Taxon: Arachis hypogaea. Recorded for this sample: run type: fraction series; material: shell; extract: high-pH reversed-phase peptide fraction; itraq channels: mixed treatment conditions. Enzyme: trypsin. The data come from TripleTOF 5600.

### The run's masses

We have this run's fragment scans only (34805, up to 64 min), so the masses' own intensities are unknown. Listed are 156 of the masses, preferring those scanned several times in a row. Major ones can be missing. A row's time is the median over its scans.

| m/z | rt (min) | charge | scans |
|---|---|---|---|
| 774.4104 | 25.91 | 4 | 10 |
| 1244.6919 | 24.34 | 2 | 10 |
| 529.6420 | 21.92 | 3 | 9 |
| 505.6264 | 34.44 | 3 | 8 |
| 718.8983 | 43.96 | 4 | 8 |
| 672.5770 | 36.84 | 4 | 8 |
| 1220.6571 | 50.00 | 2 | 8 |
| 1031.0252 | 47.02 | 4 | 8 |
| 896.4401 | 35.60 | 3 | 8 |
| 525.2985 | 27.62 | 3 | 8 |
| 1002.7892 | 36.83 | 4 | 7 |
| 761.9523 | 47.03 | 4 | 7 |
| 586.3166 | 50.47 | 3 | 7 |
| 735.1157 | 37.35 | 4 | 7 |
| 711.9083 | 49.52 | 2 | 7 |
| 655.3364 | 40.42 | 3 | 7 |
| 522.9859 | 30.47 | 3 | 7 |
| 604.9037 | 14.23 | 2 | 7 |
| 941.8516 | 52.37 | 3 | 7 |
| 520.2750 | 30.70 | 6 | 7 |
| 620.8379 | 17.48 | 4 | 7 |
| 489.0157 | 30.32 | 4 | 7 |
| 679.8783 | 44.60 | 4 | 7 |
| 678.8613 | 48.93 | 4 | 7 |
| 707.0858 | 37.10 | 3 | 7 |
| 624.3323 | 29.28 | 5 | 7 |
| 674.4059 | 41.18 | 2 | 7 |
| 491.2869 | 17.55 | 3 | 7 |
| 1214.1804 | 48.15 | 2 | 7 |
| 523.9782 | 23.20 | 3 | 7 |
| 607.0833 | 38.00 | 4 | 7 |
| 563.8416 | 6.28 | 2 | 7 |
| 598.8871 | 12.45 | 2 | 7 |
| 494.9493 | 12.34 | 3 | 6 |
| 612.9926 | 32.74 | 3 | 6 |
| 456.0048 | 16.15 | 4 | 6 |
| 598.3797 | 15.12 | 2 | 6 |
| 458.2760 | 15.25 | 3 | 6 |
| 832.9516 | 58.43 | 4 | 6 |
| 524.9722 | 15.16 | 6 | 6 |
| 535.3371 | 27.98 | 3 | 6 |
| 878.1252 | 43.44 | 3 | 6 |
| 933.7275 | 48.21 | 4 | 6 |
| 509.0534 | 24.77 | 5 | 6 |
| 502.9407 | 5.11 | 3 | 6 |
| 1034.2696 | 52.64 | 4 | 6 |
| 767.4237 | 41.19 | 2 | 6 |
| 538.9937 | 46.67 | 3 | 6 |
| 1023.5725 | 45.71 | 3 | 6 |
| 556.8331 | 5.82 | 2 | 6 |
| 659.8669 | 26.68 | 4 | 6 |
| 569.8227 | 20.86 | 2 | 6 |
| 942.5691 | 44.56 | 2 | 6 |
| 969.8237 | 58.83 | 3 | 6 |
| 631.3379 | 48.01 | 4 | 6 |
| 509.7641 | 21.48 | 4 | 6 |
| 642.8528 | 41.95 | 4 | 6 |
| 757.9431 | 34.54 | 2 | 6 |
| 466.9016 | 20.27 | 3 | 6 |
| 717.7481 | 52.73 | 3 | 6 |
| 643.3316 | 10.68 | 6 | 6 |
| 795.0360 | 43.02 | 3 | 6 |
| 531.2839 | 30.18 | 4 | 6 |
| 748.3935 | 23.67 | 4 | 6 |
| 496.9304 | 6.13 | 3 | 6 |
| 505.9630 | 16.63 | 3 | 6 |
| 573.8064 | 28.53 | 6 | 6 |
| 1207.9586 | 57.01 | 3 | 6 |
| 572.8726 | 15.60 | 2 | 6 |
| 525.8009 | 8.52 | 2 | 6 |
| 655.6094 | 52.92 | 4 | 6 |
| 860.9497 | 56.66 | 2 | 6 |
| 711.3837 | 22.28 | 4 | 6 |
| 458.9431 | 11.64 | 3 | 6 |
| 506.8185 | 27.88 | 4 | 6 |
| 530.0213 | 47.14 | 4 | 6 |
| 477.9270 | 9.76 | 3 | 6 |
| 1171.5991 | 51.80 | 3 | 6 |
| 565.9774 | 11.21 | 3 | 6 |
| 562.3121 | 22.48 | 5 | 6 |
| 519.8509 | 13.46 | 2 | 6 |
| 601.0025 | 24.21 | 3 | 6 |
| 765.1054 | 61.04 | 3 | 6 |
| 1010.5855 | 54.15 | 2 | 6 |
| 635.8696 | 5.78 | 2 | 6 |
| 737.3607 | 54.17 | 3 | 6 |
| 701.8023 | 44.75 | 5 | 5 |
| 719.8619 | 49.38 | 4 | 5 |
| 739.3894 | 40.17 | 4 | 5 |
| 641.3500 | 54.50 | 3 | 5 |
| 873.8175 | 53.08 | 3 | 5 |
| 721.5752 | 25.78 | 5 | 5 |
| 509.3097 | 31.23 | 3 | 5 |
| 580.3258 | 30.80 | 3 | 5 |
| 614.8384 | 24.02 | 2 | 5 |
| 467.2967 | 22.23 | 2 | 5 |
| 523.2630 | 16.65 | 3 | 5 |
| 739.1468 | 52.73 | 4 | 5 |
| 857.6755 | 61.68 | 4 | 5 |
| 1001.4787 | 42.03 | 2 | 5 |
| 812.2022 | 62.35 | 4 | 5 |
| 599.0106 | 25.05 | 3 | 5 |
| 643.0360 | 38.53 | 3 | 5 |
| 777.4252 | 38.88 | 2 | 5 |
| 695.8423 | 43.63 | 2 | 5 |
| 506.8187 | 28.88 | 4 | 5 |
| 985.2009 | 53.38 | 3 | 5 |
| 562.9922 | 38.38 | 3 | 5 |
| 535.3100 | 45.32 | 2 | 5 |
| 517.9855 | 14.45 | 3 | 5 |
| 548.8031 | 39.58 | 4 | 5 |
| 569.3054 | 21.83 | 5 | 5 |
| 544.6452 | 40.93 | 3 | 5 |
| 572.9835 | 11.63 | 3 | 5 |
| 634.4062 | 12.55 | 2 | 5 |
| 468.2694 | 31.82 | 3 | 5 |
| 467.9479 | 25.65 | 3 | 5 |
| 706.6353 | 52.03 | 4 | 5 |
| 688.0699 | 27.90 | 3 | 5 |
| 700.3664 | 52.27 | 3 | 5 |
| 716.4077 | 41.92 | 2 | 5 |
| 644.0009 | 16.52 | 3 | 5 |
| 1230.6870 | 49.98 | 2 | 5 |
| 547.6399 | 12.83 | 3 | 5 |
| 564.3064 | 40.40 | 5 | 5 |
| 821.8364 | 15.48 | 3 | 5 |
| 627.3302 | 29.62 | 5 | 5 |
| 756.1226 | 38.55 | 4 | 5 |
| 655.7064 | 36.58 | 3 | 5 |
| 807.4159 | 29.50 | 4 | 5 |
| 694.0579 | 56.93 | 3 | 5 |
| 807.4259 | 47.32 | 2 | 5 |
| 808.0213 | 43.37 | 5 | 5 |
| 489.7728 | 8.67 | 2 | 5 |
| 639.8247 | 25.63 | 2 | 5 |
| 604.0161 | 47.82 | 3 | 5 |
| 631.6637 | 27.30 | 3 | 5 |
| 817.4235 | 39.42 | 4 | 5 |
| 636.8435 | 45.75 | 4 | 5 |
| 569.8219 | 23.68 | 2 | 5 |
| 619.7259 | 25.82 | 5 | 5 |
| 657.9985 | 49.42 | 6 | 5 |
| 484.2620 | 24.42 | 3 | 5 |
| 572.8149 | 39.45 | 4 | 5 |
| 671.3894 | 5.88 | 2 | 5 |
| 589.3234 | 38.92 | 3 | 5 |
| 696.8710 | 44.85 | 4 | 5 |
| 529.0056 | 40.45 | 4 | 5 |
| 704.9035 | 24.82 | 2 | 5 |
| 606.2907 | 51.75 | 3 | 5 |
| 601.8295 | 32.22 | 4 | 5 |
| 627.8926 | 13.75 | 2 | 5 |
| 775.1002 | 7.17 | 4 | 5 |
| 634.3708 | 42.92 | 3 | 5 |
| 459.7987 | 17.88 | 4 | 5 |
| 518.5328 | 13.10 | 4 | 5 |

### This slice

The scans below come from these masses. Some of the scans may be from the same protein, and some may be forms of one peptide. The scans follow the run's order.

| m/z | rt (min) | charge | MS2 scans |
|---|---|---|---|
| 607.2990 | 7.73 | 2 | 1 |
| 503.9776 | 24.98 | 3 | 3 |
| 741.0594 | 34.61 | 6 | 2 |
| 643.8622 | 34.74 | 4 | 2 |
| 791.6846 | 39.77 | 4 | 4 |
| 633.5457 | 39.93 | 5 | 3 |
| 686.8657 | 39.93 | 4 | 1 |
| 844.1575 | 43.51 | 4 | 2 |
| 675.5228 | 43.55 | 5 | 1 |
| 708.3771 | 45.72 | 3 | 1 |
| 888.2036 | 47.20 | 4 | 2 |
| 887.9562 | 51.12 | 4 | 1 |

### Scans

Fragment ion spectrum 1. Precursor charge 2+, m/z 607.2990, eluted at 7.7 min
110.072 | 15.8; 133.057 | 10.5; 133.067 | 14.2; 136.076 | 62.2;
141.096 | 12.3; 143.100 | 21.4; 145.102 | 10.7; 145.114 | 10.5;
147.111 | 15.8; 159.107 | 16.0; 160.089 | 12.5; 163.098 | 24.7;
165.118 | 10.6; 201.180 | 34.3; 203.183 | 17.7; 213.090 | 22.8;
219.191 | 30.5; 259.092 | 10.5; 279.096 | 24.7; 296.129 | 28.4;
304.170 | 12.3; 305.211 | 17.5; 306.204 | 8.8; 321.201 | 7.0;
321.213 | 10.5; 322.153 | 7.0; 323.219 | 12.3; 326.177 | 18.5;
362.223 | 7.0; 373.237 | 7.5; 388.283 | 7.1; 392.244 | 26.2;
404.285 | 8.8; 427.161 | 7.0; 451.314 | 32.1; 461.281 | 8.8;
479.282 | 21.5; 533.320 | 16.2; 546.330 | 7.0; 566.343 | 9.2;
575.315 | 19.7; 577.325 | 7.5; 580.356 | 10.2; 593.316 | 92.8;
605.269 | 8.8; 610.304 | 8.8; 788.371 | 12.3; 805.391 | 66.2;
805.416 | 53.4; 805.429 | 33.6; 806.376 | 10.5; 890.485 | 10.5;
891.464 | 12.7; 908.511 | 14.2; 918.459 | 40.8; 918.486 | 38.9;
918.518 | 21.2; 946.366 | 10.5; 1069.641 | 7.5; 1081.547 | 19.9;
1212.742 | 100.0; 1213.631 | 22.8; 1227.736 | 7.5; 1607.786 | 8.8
Proposed sequence: (itraq8)-SSNPDIYN
Certainty: confident
Peak annotations: {"y2 +YN": 296.129, "b1 +(itraq8)-S": 392.244, "b2 +S": 479.282, "b3 +N": 593.316, "b5 +PD": 805.391, "b6 +I": 918.486, "b7 +Y": 1081.547, "y2-NH3": 279.096, "b3-H2O": 575.315, "b5-NH3": 788.371, "a6": 890.485, "immonium Y": 136.076, "tag ion": 305.211}

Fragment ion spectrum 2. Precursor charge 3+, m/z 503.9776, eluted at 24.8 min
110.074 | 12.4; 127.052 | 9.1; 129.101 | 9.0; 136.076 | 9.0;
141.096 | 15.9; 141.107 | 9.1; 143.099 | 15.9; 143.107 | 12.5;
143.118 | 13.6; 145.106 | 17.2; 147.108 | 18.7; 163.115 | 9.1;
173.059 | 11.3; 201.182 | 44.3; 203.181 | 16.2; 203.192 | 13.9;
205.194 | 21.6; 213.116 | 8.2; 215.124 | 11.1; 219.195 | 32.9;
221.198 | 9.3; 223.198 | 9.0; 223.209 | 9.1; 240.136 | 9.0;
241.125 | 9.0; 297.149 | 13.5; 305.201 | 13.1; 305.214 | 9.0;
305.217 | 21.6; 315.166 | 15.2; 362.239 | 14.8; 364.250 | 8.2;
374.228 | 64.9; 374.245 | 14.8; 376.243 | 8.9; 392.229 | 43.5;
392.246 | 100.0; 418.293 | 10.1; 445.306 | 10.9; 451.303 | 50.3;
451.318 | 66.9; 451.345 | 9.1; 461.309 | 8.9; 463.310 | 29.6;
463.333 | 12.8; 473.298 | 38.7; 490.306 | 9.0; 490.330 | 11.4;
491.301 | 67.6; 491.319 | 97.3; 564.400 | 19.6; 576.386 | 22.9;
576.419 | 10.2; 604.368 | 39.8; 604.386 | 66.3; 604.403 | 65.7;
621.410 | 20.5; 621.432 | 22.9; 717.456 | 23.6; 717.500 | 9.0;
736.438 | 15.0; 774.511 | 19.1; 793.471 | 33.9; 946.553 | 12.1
Proposed sequence: (itraq8)-SVLLGN(deam)GLK(itraq8)
Certainty: confident
Peak annotations: {"y1 +K(itraq8)": 451.318, "y2 +L": 564.400, "y3 +G": 621.432, "y4 +N(deam)": 736.438, "y5 +G": 793.471, "b1 +(itraq8)-S": 392.246, "b2 +V": 491.319, "b3 +L": 604.403, "b5 +LG": 774.511, "b7 +N(deam)G": 946.553, "b2-H2O": 473.298, "a1": 364.250, "a2": 463.310, "tag ion": 305.214}

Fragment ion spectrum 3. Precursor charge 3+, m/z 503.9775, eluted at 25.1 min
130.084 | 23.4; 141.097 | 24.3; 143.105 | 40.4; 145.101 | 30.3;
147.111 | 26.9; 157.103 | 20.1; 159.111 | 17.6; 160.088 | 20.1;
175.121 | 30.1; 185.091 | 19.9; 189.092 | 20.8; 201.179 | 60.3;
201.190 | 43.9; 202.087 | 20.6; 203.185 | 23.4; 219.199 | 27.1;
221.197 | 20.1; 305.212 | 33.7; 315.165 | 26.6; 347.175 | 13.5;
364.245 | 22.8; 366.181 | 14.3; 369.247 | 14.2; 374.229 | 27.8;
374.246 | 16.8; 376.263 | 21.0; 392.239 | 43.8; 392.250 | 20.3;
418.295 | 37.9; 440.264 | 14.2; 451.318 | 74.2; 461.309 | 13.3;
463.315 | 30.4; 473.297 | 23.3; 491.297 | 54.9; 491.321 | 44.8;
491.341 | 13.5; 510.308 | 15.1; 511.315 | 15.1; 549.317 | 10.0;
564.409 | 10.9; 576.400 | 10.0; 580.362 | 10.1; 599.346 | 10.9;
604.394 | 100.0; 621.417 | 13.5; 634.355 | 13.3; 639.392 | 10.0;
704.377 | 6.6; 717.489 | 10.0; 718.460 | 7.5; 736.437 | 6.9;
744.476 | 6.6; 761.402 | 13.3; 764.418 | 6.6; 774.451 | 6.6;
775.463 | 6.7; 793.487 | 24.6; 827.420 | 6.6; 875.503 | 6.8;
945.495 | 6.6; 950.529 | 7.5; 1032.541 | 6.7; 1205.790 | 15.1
The same precursor as scan 2 and at about the same time. Shared peaks include scan 2's b1, b2, b3, y1, y2, y3, y4 and y5.
Proposed sequence: (itraq8)-SVLLGN(deam)GLK(itraq8)
Certainty: fairly confident
Peak annotations: {"y1 +K(itraq8)": 451.318, "y2 +L": 564.409, "y3 +G": 621.417, "y4 +N(deam)": 736.437, "y5 +G": 793.487, "b1 +(itraq8)-S": 392.250, "b2 +V": 491.321, "b3 +L": 604.394, "b4 +L": 717.489, "b2-H2O": 473.297, "a1": 364.245, "a2": 463.315, "a3": 576.400}

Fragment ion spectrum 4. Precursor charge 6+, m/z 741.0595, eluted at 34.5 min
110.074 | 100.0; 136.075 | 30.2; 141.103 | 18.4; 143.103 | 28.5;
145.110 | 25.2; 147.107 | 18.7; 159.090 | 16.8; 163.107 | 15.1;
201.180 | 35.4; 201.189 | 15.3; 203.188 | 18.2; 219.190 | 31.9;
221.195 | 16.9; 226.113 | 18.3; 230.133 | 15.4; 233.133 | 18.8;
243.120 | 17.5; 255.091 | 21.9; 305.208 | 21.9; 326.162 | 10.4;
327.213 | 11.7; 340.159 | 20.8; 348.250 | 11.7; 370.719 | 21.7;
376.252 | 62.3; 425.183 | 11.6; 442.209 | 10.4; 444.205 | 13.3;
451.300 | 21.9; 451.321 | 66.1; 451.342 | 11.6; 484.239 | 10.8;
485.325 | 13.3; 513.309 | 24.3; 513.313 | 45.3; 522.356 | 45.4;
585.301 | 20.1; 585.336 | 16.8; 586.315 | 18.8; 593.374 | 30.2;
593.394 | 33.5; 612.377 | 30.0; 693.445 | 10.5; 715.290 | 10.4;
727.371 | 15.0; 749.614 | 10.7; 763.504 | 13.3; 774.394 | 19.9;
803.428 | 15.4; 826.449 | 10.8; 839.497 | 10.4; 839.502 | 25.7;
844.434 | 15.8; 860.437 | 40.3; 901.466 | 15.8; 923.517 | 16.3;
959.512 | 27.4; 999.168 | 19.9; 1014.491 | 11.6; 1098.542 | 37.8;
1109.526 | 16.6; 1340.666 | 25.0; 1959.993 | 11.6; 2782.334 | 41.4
Proposed sequence: (itraq8)-AHVQVVDSN(deam)GNRVYDEELQEGHVLVVPQNFAVAAK(itraq8)
Certainty: doubtful
Lower-ranked matches: (itraq8)-AHVQVVDSNGN(deam)RVYDEELQEGHVLVVPQNFAVAAK(itraq8) (doubtful)
Peak annotations, assuming the first: {"y1 +K(itraq8)": 451.321, "y2 +A": 522.356, "y3 +A": 593.394, "y5 +AV": 763.504, "b1 +(itraq8)-A": 376.252, "b2 +H": 513.309, "b3 +V": 612.377, "b4++ +Q": 370.719, "b5 +V": 839.502, "b15": 1959.993, "b17++ +EE": 1109.526, "b22": 2782.334, "a1": 348.250, "internal-PQN": 340.159, "immonium H": 110.074, "immonium Y": 136.075}

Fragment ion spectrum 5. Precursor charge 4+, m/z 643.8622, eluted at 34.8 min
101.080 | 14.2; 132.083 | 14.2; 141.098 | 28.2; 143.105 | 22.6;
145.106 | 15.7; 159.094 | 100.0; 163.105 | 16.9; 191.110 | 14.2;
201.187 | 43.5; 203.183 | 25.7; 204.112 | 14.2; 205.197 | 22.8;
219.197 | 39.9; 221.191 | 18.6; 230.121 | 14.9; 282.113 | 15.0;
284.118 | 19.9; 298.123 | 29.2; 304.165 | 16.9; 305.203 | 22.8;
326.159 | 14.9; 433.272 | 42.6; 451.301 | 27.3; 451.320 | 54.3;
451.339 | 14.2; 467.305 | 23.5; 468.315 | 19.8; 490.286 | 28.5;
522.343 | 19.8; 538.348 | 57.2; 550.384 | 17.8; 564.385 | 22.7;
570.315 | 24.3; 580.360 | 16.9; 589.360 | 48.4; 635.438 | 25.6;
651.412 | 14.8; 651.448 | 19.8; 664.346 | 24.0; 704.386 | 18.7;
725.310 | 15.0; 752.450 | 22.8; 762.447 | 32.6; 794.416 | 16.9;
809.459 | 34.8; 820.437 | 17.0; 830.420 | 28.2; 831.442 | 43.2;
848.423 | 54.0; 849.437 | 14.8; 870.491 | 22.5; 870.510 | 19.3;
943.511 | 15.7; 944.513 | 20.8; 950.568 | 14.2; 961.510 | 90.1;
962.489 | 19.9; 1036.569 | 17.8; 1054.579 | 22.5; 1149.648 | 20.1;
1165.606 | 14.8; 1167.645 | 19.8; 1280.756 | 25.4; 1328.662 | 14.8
Proposed sequence: (itraq8)-HLSLDPSIIPADSLGSDVK(itraq8)
Certainty: fairly confident
Peak annotations: {"y1 +K(itraq8)": 451.320, "y2 +V": 550.384, "y4 +SD": 752.450, "y5 +G": 809.459, "b5": 870.491, "b7 +PS": 1054.579, "b8 +I": 1167.645, "b9 +I": 1280.756, "b7-H2O": 1036.569, "b8-H2O": 1149.648}

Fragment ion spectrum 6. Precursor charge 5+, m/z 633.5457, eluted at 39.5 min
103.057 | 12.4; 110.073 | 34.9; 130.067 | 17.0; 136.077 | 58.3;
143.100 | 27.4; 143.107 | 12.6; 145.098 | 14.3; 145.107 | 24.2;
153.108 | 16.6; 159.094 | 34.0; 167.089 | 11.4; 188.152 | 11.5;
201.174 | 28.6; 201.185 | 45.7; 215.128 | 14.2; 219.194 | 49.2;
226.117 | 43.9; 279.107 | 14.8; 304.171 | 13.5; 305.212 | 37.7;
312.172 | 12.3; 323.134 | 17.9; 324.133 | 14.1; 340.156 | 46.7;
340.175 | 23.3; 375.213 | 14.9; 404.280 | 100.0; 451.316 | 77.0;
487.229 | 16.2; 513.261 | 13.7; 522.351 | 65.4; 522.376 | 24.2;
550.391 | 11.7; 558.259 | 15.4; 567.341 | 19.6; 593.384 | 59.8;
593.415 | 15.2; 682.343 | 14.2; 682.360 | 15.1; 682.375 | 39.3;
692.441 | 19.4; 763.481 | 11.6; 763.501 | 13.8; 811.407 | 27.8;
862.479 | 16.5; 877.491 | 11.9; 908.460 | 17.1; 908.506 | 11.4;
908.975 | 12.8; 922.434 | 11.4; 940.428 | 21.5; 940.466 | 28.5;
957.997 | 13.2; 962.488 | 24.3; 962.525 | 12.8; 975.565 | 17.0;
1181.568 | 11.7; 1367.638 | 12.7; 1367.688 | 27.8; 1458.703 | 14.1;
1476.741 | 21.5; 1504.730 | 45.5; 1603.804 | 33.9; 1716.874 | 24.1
Proposed sequence: (itraq8)-VYDEELQEGHVLVVPQNFAVAAK(itraq8)
Certainty: confident
Peak annotations: {"y1 +K(itraq8)": 451.316, "y2 +A": 522.351, "y3 +A": 593.384, "y5 +AV": 763.501, "b1 +(itraq8)-V": 404.280, "b2 +Y": 567.341, "b3 +D": 682.375, "b4 +E": 811.407, "b5 +E": 940.466, "b9": 1367.688, "b10 +H": 1504.730, "b11 +V": 1603.804, "b12 +L": 1716.874, "b13++ +V": 908.460, "b14++ +V": 957.997, "b5-H2O": 922.434, "internal-PQ": 226.117, "internal-PQNF": 487.229, "immonium H": 110.073, "immonium Y": 136.077, "tag ion": 305.212}

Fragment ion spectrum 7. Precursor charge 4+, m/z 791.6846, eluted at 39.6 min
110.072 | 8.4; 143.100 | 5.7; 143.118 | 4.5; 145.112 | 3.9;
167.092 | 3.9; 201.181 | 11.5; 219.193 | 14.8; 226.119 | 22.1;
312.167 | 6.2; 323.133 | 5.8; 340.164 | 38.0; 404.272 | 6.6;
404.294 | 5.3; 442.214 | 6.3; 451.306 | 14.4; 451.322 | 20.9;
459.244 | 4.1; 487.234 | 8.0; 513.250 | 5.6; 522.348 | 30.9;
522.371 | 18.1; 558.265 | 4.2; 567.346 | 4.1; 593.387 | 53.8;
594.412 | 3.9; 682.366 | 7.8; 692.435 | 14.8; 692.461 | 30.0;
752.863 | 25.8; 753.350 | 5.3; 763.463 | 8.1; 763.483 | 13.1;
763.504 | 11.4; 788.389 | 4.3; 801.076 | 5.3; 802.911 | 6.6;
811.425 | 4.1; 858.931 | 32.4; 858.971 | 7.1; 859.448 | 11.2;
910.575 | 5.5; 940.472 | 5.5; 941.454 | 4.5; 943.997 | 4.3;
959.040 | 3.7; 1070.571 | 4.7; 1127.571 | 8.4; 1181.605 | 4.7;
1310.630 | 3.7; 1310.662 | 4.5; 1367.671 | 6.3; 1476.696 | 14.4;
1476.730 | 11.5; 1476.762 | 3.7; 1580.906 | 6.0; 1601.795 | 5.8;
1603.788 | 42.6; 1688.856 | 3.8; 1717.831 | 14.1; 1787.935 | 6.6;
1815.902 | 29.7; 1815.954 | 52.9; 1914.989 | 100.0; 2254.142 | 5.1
Same neutral mass as scan 6, in a different charge state and at about the same time. Recurring here: that scan's b4, b5, b9, b11, y1, y2, y3 and y5.
Proposed sequence: (itraq8)-VYDEELQEGHVLVVPQNFAVAAK(itraq8)
Certainty: confident
Peak annotations: {"y1 +K(itraq8)": 451.322, "y2 +A": 522.348, "y3 +A": 593.387, "y4 +V": 692.461, "y5 +A": 763.504, "y6 +F": 910.575, "b2 +(itraq8)-VY": 567.346, "b3 +D": 682.366, "b4 +E": 811.425, "b5 +E": 940.472, "b7 +LQ": 1181.605, "b8 +E": 1310.630, "b9 +G": 1367.671, "b10++ +H": 752.863, "b11 +V": 1603.788, "b12++ +L": 858.931, "b13 +V": 1815.954, "b14 +V": 1914.989, "b16++ +PQ": 1070.571, "b17 +N": 2254.142, "b17++": 1127.571, "internal-PQ": 226.119, "internal-PQN": 340.164, "internal-PQNFA": 558.265, "immonium H": 110.072}

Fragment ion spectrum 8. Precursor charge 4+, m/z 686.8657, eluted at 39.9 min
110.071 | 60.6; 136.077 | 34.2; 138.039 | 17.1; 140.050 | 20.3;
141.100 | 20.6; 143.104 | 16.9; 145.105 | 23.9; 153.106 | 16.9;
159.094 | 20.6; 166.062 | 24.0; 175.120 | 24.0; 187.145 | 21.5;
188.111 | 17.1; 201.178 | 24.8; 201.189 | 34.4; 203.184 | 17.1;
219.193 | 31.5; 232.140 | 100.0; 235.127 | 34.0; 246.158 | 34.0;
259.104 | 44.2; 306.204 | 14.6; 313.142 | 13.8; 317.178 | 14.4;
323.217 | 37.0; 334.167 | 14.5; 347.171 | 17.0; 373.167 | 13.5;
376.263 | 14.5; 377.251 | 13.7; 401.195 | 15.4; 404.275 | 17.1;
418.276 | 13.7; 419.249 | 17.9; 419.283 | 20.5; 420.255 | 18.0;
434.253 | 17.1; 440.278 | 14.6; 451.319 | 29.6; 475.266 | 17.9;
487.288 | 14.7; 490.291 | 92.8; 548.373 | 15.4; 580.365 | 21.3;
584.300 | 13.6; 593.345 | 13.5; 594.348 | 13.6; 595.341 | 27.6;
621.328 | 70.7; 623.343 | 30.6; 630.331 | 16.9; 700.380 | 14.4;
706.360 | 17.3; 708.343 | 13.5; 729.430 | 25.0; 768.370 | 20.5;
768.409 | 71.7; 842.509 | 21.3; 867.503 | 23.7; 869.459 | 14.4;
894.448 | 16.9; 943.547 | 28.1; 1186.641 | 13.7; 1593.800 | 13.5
Proposed sequence: (itraq8)-NAMFVPHYTLN(deam)AHTIVVALN(deam)GR
Certainty: tentative
Lower-ranked matches: (itraq8)-NAMFVPHYTLNAHTIVVALN(deam)GR isolated at M+1 (tentative)
Peak annotations, assuming the first: {"y1 +R": 175.120, "y2 +G": 232.140, "y3 +N(deam)": 347.171, "y7": 729.430, "y8 +I": 842.509, "y9 +T": 943.547, "b1 +(itraq8)-N": 419.249, "b2 +A": 490.291, "b3 +M": 621.328, "b4 +F": 768.409, "b11": 1593.800, "a3": 593.345, "immonium H": 110.071, "immonium Y": 136.077}

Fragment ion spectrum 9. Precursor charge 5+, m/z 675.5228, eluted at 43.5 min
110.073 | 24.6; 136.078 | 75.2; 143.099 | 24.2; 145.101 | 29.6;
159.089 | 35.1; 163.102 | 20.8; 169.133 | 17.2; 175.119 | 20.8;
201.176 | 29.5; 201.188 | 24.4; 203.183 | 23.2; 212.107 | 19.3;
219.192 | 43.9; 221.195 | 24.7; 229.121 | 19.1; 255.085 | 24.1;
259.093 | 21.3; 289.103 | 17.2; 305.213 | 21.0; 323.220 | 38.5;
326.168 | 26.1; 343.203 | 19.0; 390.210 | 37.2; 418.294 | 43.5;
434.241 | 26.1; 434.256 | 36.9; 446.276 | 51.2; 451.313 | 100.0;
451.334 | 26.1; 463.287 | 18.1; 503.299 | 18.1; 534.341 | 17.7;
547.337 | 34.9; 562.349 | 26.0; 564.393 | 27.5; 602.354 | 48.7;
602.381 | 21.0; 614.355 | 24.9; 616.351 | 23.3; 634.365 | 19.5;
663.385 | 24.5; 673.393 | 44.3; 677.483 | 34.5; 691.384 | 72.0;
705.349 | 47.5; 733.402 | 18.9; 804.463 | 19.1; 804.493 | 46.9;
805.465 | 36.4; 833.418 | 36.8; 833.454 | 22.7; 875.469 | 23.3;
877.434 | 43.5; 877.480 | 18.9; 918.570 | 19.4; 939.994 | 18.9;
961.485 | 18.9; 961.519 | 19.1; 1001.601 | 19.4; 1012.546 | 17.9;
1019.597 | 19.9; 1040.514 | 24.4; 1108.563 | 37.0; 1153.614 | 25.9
Proposed sequence: (itraq8)-IESEGGYIETWNPNNQEFQC(cam)AGVALSR
Certainty: fairly confident
Peak annotations: {"y1 +R": 175.119, "y4 +ALS": 446.276, "y6 +GV": 602.354, "y7 +A": 673.393, "y8 +C(cam)": 833.418, "y9 +Q": 961.485, "y10 +F": 1108.563, "b1 +(itraq8)-I": 418.294, "b2 +E": 547.337, "b3 +S": 634.365, "b7": 1040.514, "b8 +I": 1153.614, "b3-H2O": 616.351, "immonium Y": 136.078, "immonium W": 159.089, "tag ion": 305.213}

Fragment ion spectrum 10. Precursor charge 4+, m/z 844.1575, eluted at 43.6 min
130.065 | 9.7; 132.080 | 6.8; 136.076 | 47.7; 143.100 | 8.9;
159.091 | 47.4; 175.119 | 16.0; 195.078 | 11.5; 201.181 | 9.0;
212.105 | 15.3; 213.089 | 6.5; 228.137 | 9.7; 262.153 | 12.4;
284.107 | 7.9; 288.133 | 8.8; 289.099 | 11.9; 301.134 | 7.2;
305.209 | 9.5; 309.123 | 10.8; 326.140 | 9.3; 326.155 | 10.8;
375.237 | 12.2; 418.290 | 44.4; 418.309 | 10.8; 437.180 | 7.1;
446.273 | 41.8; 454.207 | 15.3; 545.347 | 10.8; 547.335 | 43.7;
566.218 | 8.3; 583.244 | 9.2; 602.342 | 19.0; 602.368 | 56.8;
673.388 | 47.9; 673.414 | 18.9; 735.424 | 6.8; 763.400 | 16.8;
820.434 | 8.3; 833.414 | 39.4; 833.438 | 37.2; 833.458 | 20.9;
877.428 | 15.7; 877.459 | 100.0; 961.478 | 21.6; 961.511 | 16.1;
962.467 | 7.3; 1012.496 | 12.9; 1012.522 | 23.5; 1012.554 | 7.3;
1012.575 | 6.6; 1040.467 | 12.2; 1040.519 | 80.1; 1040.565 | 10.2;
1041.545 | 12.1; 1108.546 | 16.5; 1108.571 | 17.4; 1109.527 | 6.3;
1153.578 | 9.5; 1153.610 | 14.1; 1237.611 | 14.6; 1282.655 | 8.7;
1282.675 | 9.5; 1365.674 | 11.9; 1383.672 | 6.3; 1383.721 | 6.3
The same neutral mass as scan 9, in a different charge state and at about the same time. Recurring here: that scan's b7, b8, y1, y4, y6, y7, y9 and y10.
Proposed sequence: (itraq8)-IESEGGYIETWNPNNQEFQC(cam)AGVALSR
Certainty: confident
Peak annotations: {"y1 +R": 175.119, "y2 +S": 262.153, "y3 +L": 375.237, "y4 +A": 446.273, "y5 +V": 545.347, "y6 +G": 602.368, "y7 +A": 673.388, "y8 +C(cam)": 833.438, "y9 +Q": 961.478, "y10 +F": 1108.546, "y11 +E": 1237.611, "y12 +Q": 1365.674, "b1 +(itraq8)-I": 418.290, "b2 +E": 547.335, "b4 +SE": 763.400, "b5 +G": 820.434, "b6 +G": 877.459, "b7 +Y": 1040.519, "b8 +I": 1153.610, "b9 +E": 1282.655, "b10 +T": 1383.672, "a4": 735.424, "a7": 1012.522, "internal-NP": 212.105, "internal-TW": 288.133, "internal-QC(cam)": 289.099, "internal-PNNQ": 454.207, "internal-PNNQE": 583.244, "immonium Y": 136.076, "immonium W": 159.091}

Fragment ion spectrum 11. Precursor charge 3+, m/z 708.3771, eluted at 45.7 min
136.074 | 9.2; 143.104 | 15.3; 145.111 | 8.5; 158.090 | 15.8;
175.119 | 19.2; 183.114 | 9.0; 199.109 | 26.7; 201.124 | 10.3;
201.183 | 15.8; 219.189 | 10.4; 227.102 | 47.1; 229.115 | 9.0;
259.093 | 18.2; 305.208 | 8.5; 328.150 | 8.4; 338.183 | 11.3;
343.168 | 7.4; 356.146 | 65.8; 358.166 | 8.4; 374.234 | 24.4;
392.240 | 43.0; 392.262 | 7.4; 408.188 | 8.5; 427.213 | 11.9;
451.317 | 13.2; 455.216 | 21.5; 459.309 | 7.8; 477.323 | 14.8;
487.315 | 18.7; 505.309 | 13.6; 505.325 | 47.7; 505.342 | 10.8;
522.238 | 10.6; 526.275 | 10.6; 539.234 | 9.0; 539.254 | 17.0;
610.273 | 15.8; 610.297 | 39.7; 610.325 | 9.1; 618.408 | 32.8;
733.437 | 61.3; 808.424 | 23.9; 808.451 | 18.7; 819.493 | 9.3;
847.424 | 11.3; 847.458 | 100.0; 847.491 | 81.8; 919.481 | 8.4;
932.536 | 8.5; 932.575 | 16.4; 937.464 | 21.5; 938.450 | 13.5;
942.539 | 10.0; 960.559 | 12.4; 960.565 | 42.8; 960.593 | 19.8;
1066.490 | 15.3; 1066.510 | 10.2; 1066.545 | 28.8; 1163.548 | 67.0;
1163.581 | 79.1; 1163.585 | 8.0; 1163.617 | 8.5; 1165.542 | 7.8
Proposed sequence: (itraq8)-SIIDNLPEEVVANSYR
Certainty: confident
Peak annotations: {"y1 +R": 175.119, "y2 +Y": 338.183, "y4 +NS": 539.254, "y5 +A": 610.297, "y7 +VV": 808.424, "y8 +E": 937.464, "y9 +E": 1066.510, "y10 +P": 1163.581, "b1 +(itraq8)-S": 392.240, "b2 +I": 505.325, "b3 +I": 618.408, "b4 +D": 733.437, "b5 +N": 847.491, "b6 +L": 960.565, "y1-NH3": 158.090, "y3-NH3": 408.188, "y4-NH3": 522.238, "y8-H2O": 919.481, "b2-H2O": 487.315, "b6-H2O": 942.539, "internal-PE-CO": 199.109, "internal-ID-CO": 201.124, "internal-PE": 227.102, "internal-ID": 229.115, "internal-EE": 259.093, "internal-PEE": 356.146, "immonium Y": 136.074}

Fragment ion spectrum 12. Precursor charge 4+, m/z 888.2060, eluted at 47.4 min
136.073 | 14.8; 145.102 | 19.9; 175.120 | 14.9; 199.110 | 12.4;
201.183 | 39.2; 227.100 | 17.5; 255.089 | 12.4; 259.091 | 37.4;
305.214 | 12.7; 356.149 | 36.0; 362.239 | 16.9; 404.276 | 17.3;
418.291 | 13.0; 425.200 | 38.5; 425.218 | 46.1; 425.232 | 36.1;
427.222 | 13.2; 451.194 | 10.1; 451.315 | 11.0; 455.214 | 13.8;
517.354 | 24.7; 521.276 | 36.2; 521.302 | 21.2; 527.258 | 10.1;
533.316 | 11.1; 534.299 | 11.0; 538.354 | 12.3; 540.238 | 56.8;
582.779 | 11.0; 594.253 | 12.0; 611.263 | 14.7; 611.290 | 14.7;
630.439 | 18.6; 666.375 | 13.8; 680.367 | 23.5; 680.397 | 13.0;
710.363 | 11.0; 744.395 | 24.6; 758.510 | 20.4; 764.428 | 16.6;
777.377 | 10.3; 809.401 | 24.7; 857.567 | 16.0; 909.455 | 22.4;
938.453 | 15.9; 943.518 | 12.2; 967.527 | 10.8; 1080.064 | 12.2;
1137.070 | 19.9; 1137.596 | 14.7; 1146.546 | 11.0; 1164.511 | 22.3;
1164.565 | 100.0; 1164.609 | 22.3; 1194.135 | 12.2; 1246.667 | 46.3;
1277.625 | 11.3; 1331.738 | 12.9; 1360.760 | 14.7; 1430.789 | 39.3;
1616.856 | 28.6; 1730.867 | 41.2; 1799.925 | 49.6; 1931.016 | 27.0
Proposed sequence: (itraq8)-TDSRPSIANLAGENSIIDNLPEEVVAN(deam)SYR
Certainty: confident
Peak annotations: {"y1 +R": 175.120, "y3 +SY": 425.218, "y4 +N(deam)": 540.238, "y5 +A": 611.290, "y7 +VV": 809.401, "y8 +E": 938.453, "y10 +PE": 1164.565, "y10++": 582.779, "y11 +L": 1277.625, "b4": 764.428, "b9": 1246.667, "b10++ +L": 680.367, "b11 +A": 1430.789, "b12++ +G": 744.395, "b13 +E": 1616.856, "b14 +N": 1730.867, "b15++ +S": 909.455, "b16 +I": 1931.016, "b18++ +ID": 1080.064, "b19++ +N": 1137.070, "y5-NH3": 594.253, "y10-H2O": 1146.546, "b15-H2O": 1799.925, "internal-PE": 227.100, "internal-EE": 259.091, "internal-PEEV": 455.214, "immonium Y": 136.073, "tag ion": 305.214}

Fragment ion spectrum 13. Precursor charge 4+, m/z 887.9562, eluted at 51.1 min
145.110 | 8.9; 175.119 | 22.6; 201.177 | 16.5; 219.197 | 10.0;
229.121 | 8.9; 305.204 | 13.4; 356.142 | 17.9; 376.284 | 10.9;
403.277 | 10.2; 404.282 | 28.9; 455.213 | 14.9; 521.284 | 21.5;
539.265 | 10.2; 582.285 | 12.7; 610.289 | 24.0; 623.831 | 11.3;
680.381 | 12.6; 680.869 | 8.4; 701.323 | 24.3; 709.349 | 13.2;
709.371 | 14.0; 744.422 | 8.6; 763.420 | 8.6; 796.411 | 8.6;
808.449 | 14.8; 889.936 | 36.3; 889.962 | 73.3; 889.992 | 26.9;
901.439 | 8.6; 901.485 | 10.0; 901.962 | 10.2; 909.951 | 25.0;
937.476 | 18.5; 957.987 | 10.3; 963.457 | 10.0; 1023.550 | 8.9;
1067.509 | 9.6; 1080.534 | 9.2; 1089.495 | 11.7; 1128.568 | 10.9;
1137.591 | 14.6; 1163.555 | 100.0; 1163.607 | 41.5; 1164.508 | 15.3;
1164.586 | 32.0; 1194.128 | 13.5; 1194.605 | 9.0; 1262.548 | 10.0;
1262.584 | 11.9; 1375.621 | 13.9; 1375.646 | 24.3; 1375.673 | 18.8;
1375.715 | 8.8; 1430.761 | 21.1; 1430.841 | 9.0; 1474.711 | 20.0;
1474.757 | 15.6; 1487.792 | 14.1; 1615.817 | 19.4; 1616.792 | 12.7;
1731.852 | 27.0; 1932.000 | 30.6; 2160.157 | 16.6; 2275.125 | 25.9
Relative to scan 12, this peptide measures about 1.00 Da lighter. The peaks in common include scan 12's b10++, b11 and y1. Moved by the same mass, divided by the ion's charge: that scan's y5 to 610.289, y10 to 1163.555, y10++ to 582.285.
Proposed sequence: (itraq8)-TDSRPSIANLAGENSIIDNLPEEVVANSYR
Certainty: fairly confident
Peak annotations: {"y1 +R": 175.119, "y4 +NSY": 539.265, "y5 +A": 610.289, "y6 +V": 709.371, "y8 +EV": 937.476, "y10 +PE": 1163.555, "y10++": 582.285, "y15": 1731.852, "y16++ +S": 909.951, "b2 +(itraq8)-TD": 521.284, "b9++": 623.831, "b10++ +L": 680.381, "b11 +A": 1430.761, "b12 +G": 1487.792, "b12++": 744.422, "y16-NH3++": 901.439, "y17-H2O++": 957.987, "b19-NH3++": 1128.568, "internal-PEE": 356.142, "internal-PEEV": 455.213}

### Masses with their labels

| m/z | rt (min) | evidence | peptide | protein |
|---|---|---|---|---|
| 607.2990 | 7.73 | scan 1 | (itraq8)-SSNPDIYN | Iso-Ara h3 (Q0GM57) |
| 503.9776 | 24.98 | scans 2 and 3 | (itraq8)-SVLLGN(deam)GLK(itraq8) | tRNA-binding domain-containing protein (A0A445B5W2) |
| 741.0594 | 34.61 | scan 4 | (itraq8)-AHVQVVDSN(deam)GNRVYDEELQEGHVLVVPQNFAVAAK(itraq8) (only a guess) | Iso-Ara h3 (Q0GM57), if the peptide is right |
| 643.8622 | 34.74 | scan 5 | (itraq8)-HLSLDPSIIPADSLGSDVK(itraq8) | tRNA-binding domain-containing protein (A0A445B5W2) |
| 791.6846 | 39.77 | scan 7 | (itraq8)-VYDEELQEGHVLVVPQNFAVAAK(itraq8) | Iso-Ara h3 (Q0GM57) |
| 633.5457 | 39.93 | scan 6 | (itraq8)-VYDEELQEGHVLVVPQNFAVAAK(itraq8) | Iso-Ara h3 (Q0GM57) |
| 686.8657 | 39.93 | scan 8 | (itraq8)-NAMFVPHYTLN(deam)AHTIVVALN(deam)GR (uncertain) | Iso-Ara h3 (Q0GM57) |
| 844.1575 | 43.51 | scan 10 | (itraq8)-IESEGGYIETWNPNNQEFQC(cam)AGVALSR | Iso-Ara h3 (Q0GM57) |
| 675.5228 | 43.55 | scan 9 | (itraq8)-IESEGGYIETWNPNNQEFQC(cam)AGVALSR | Iso-Ara h3 (Q0GM57) |
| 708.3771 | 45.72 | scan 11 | (itraq8)-SIIDNLPEEVVANSYR | Iso-Ara h3 (Q0GM57) |
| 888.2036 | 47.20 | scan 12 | (itraq8)-TDSRPSIANLAGENSIIDNLPEEVVAN(deam)SYR | Iso-Ara h3 (Q0GM57) |
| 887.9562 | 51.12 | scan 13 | (itraq8)-TDSRPSIANLAGENSIIDNLPEEVVANSYR | Iso-Ara h3 (Q0GM57) |

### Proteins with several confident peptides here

- Scans 1, 6, 7, 8, 9, 10, 11, 12 and 13: 6 peptides of Iso-Ara h3 (Q0GM57). These scans cover residues 46-72, 344-351, 383-404, 417-439 and 452-481 of its 512 residues. Scan 4 may belong here too.
- Scans 2, 3 and 5: 2 peptides of tRNA-binding domain-containing protein (Ahy_A10g048788, A0A445B5W2). These scans cover residues 18-36 and 88-96 of its 401 residues.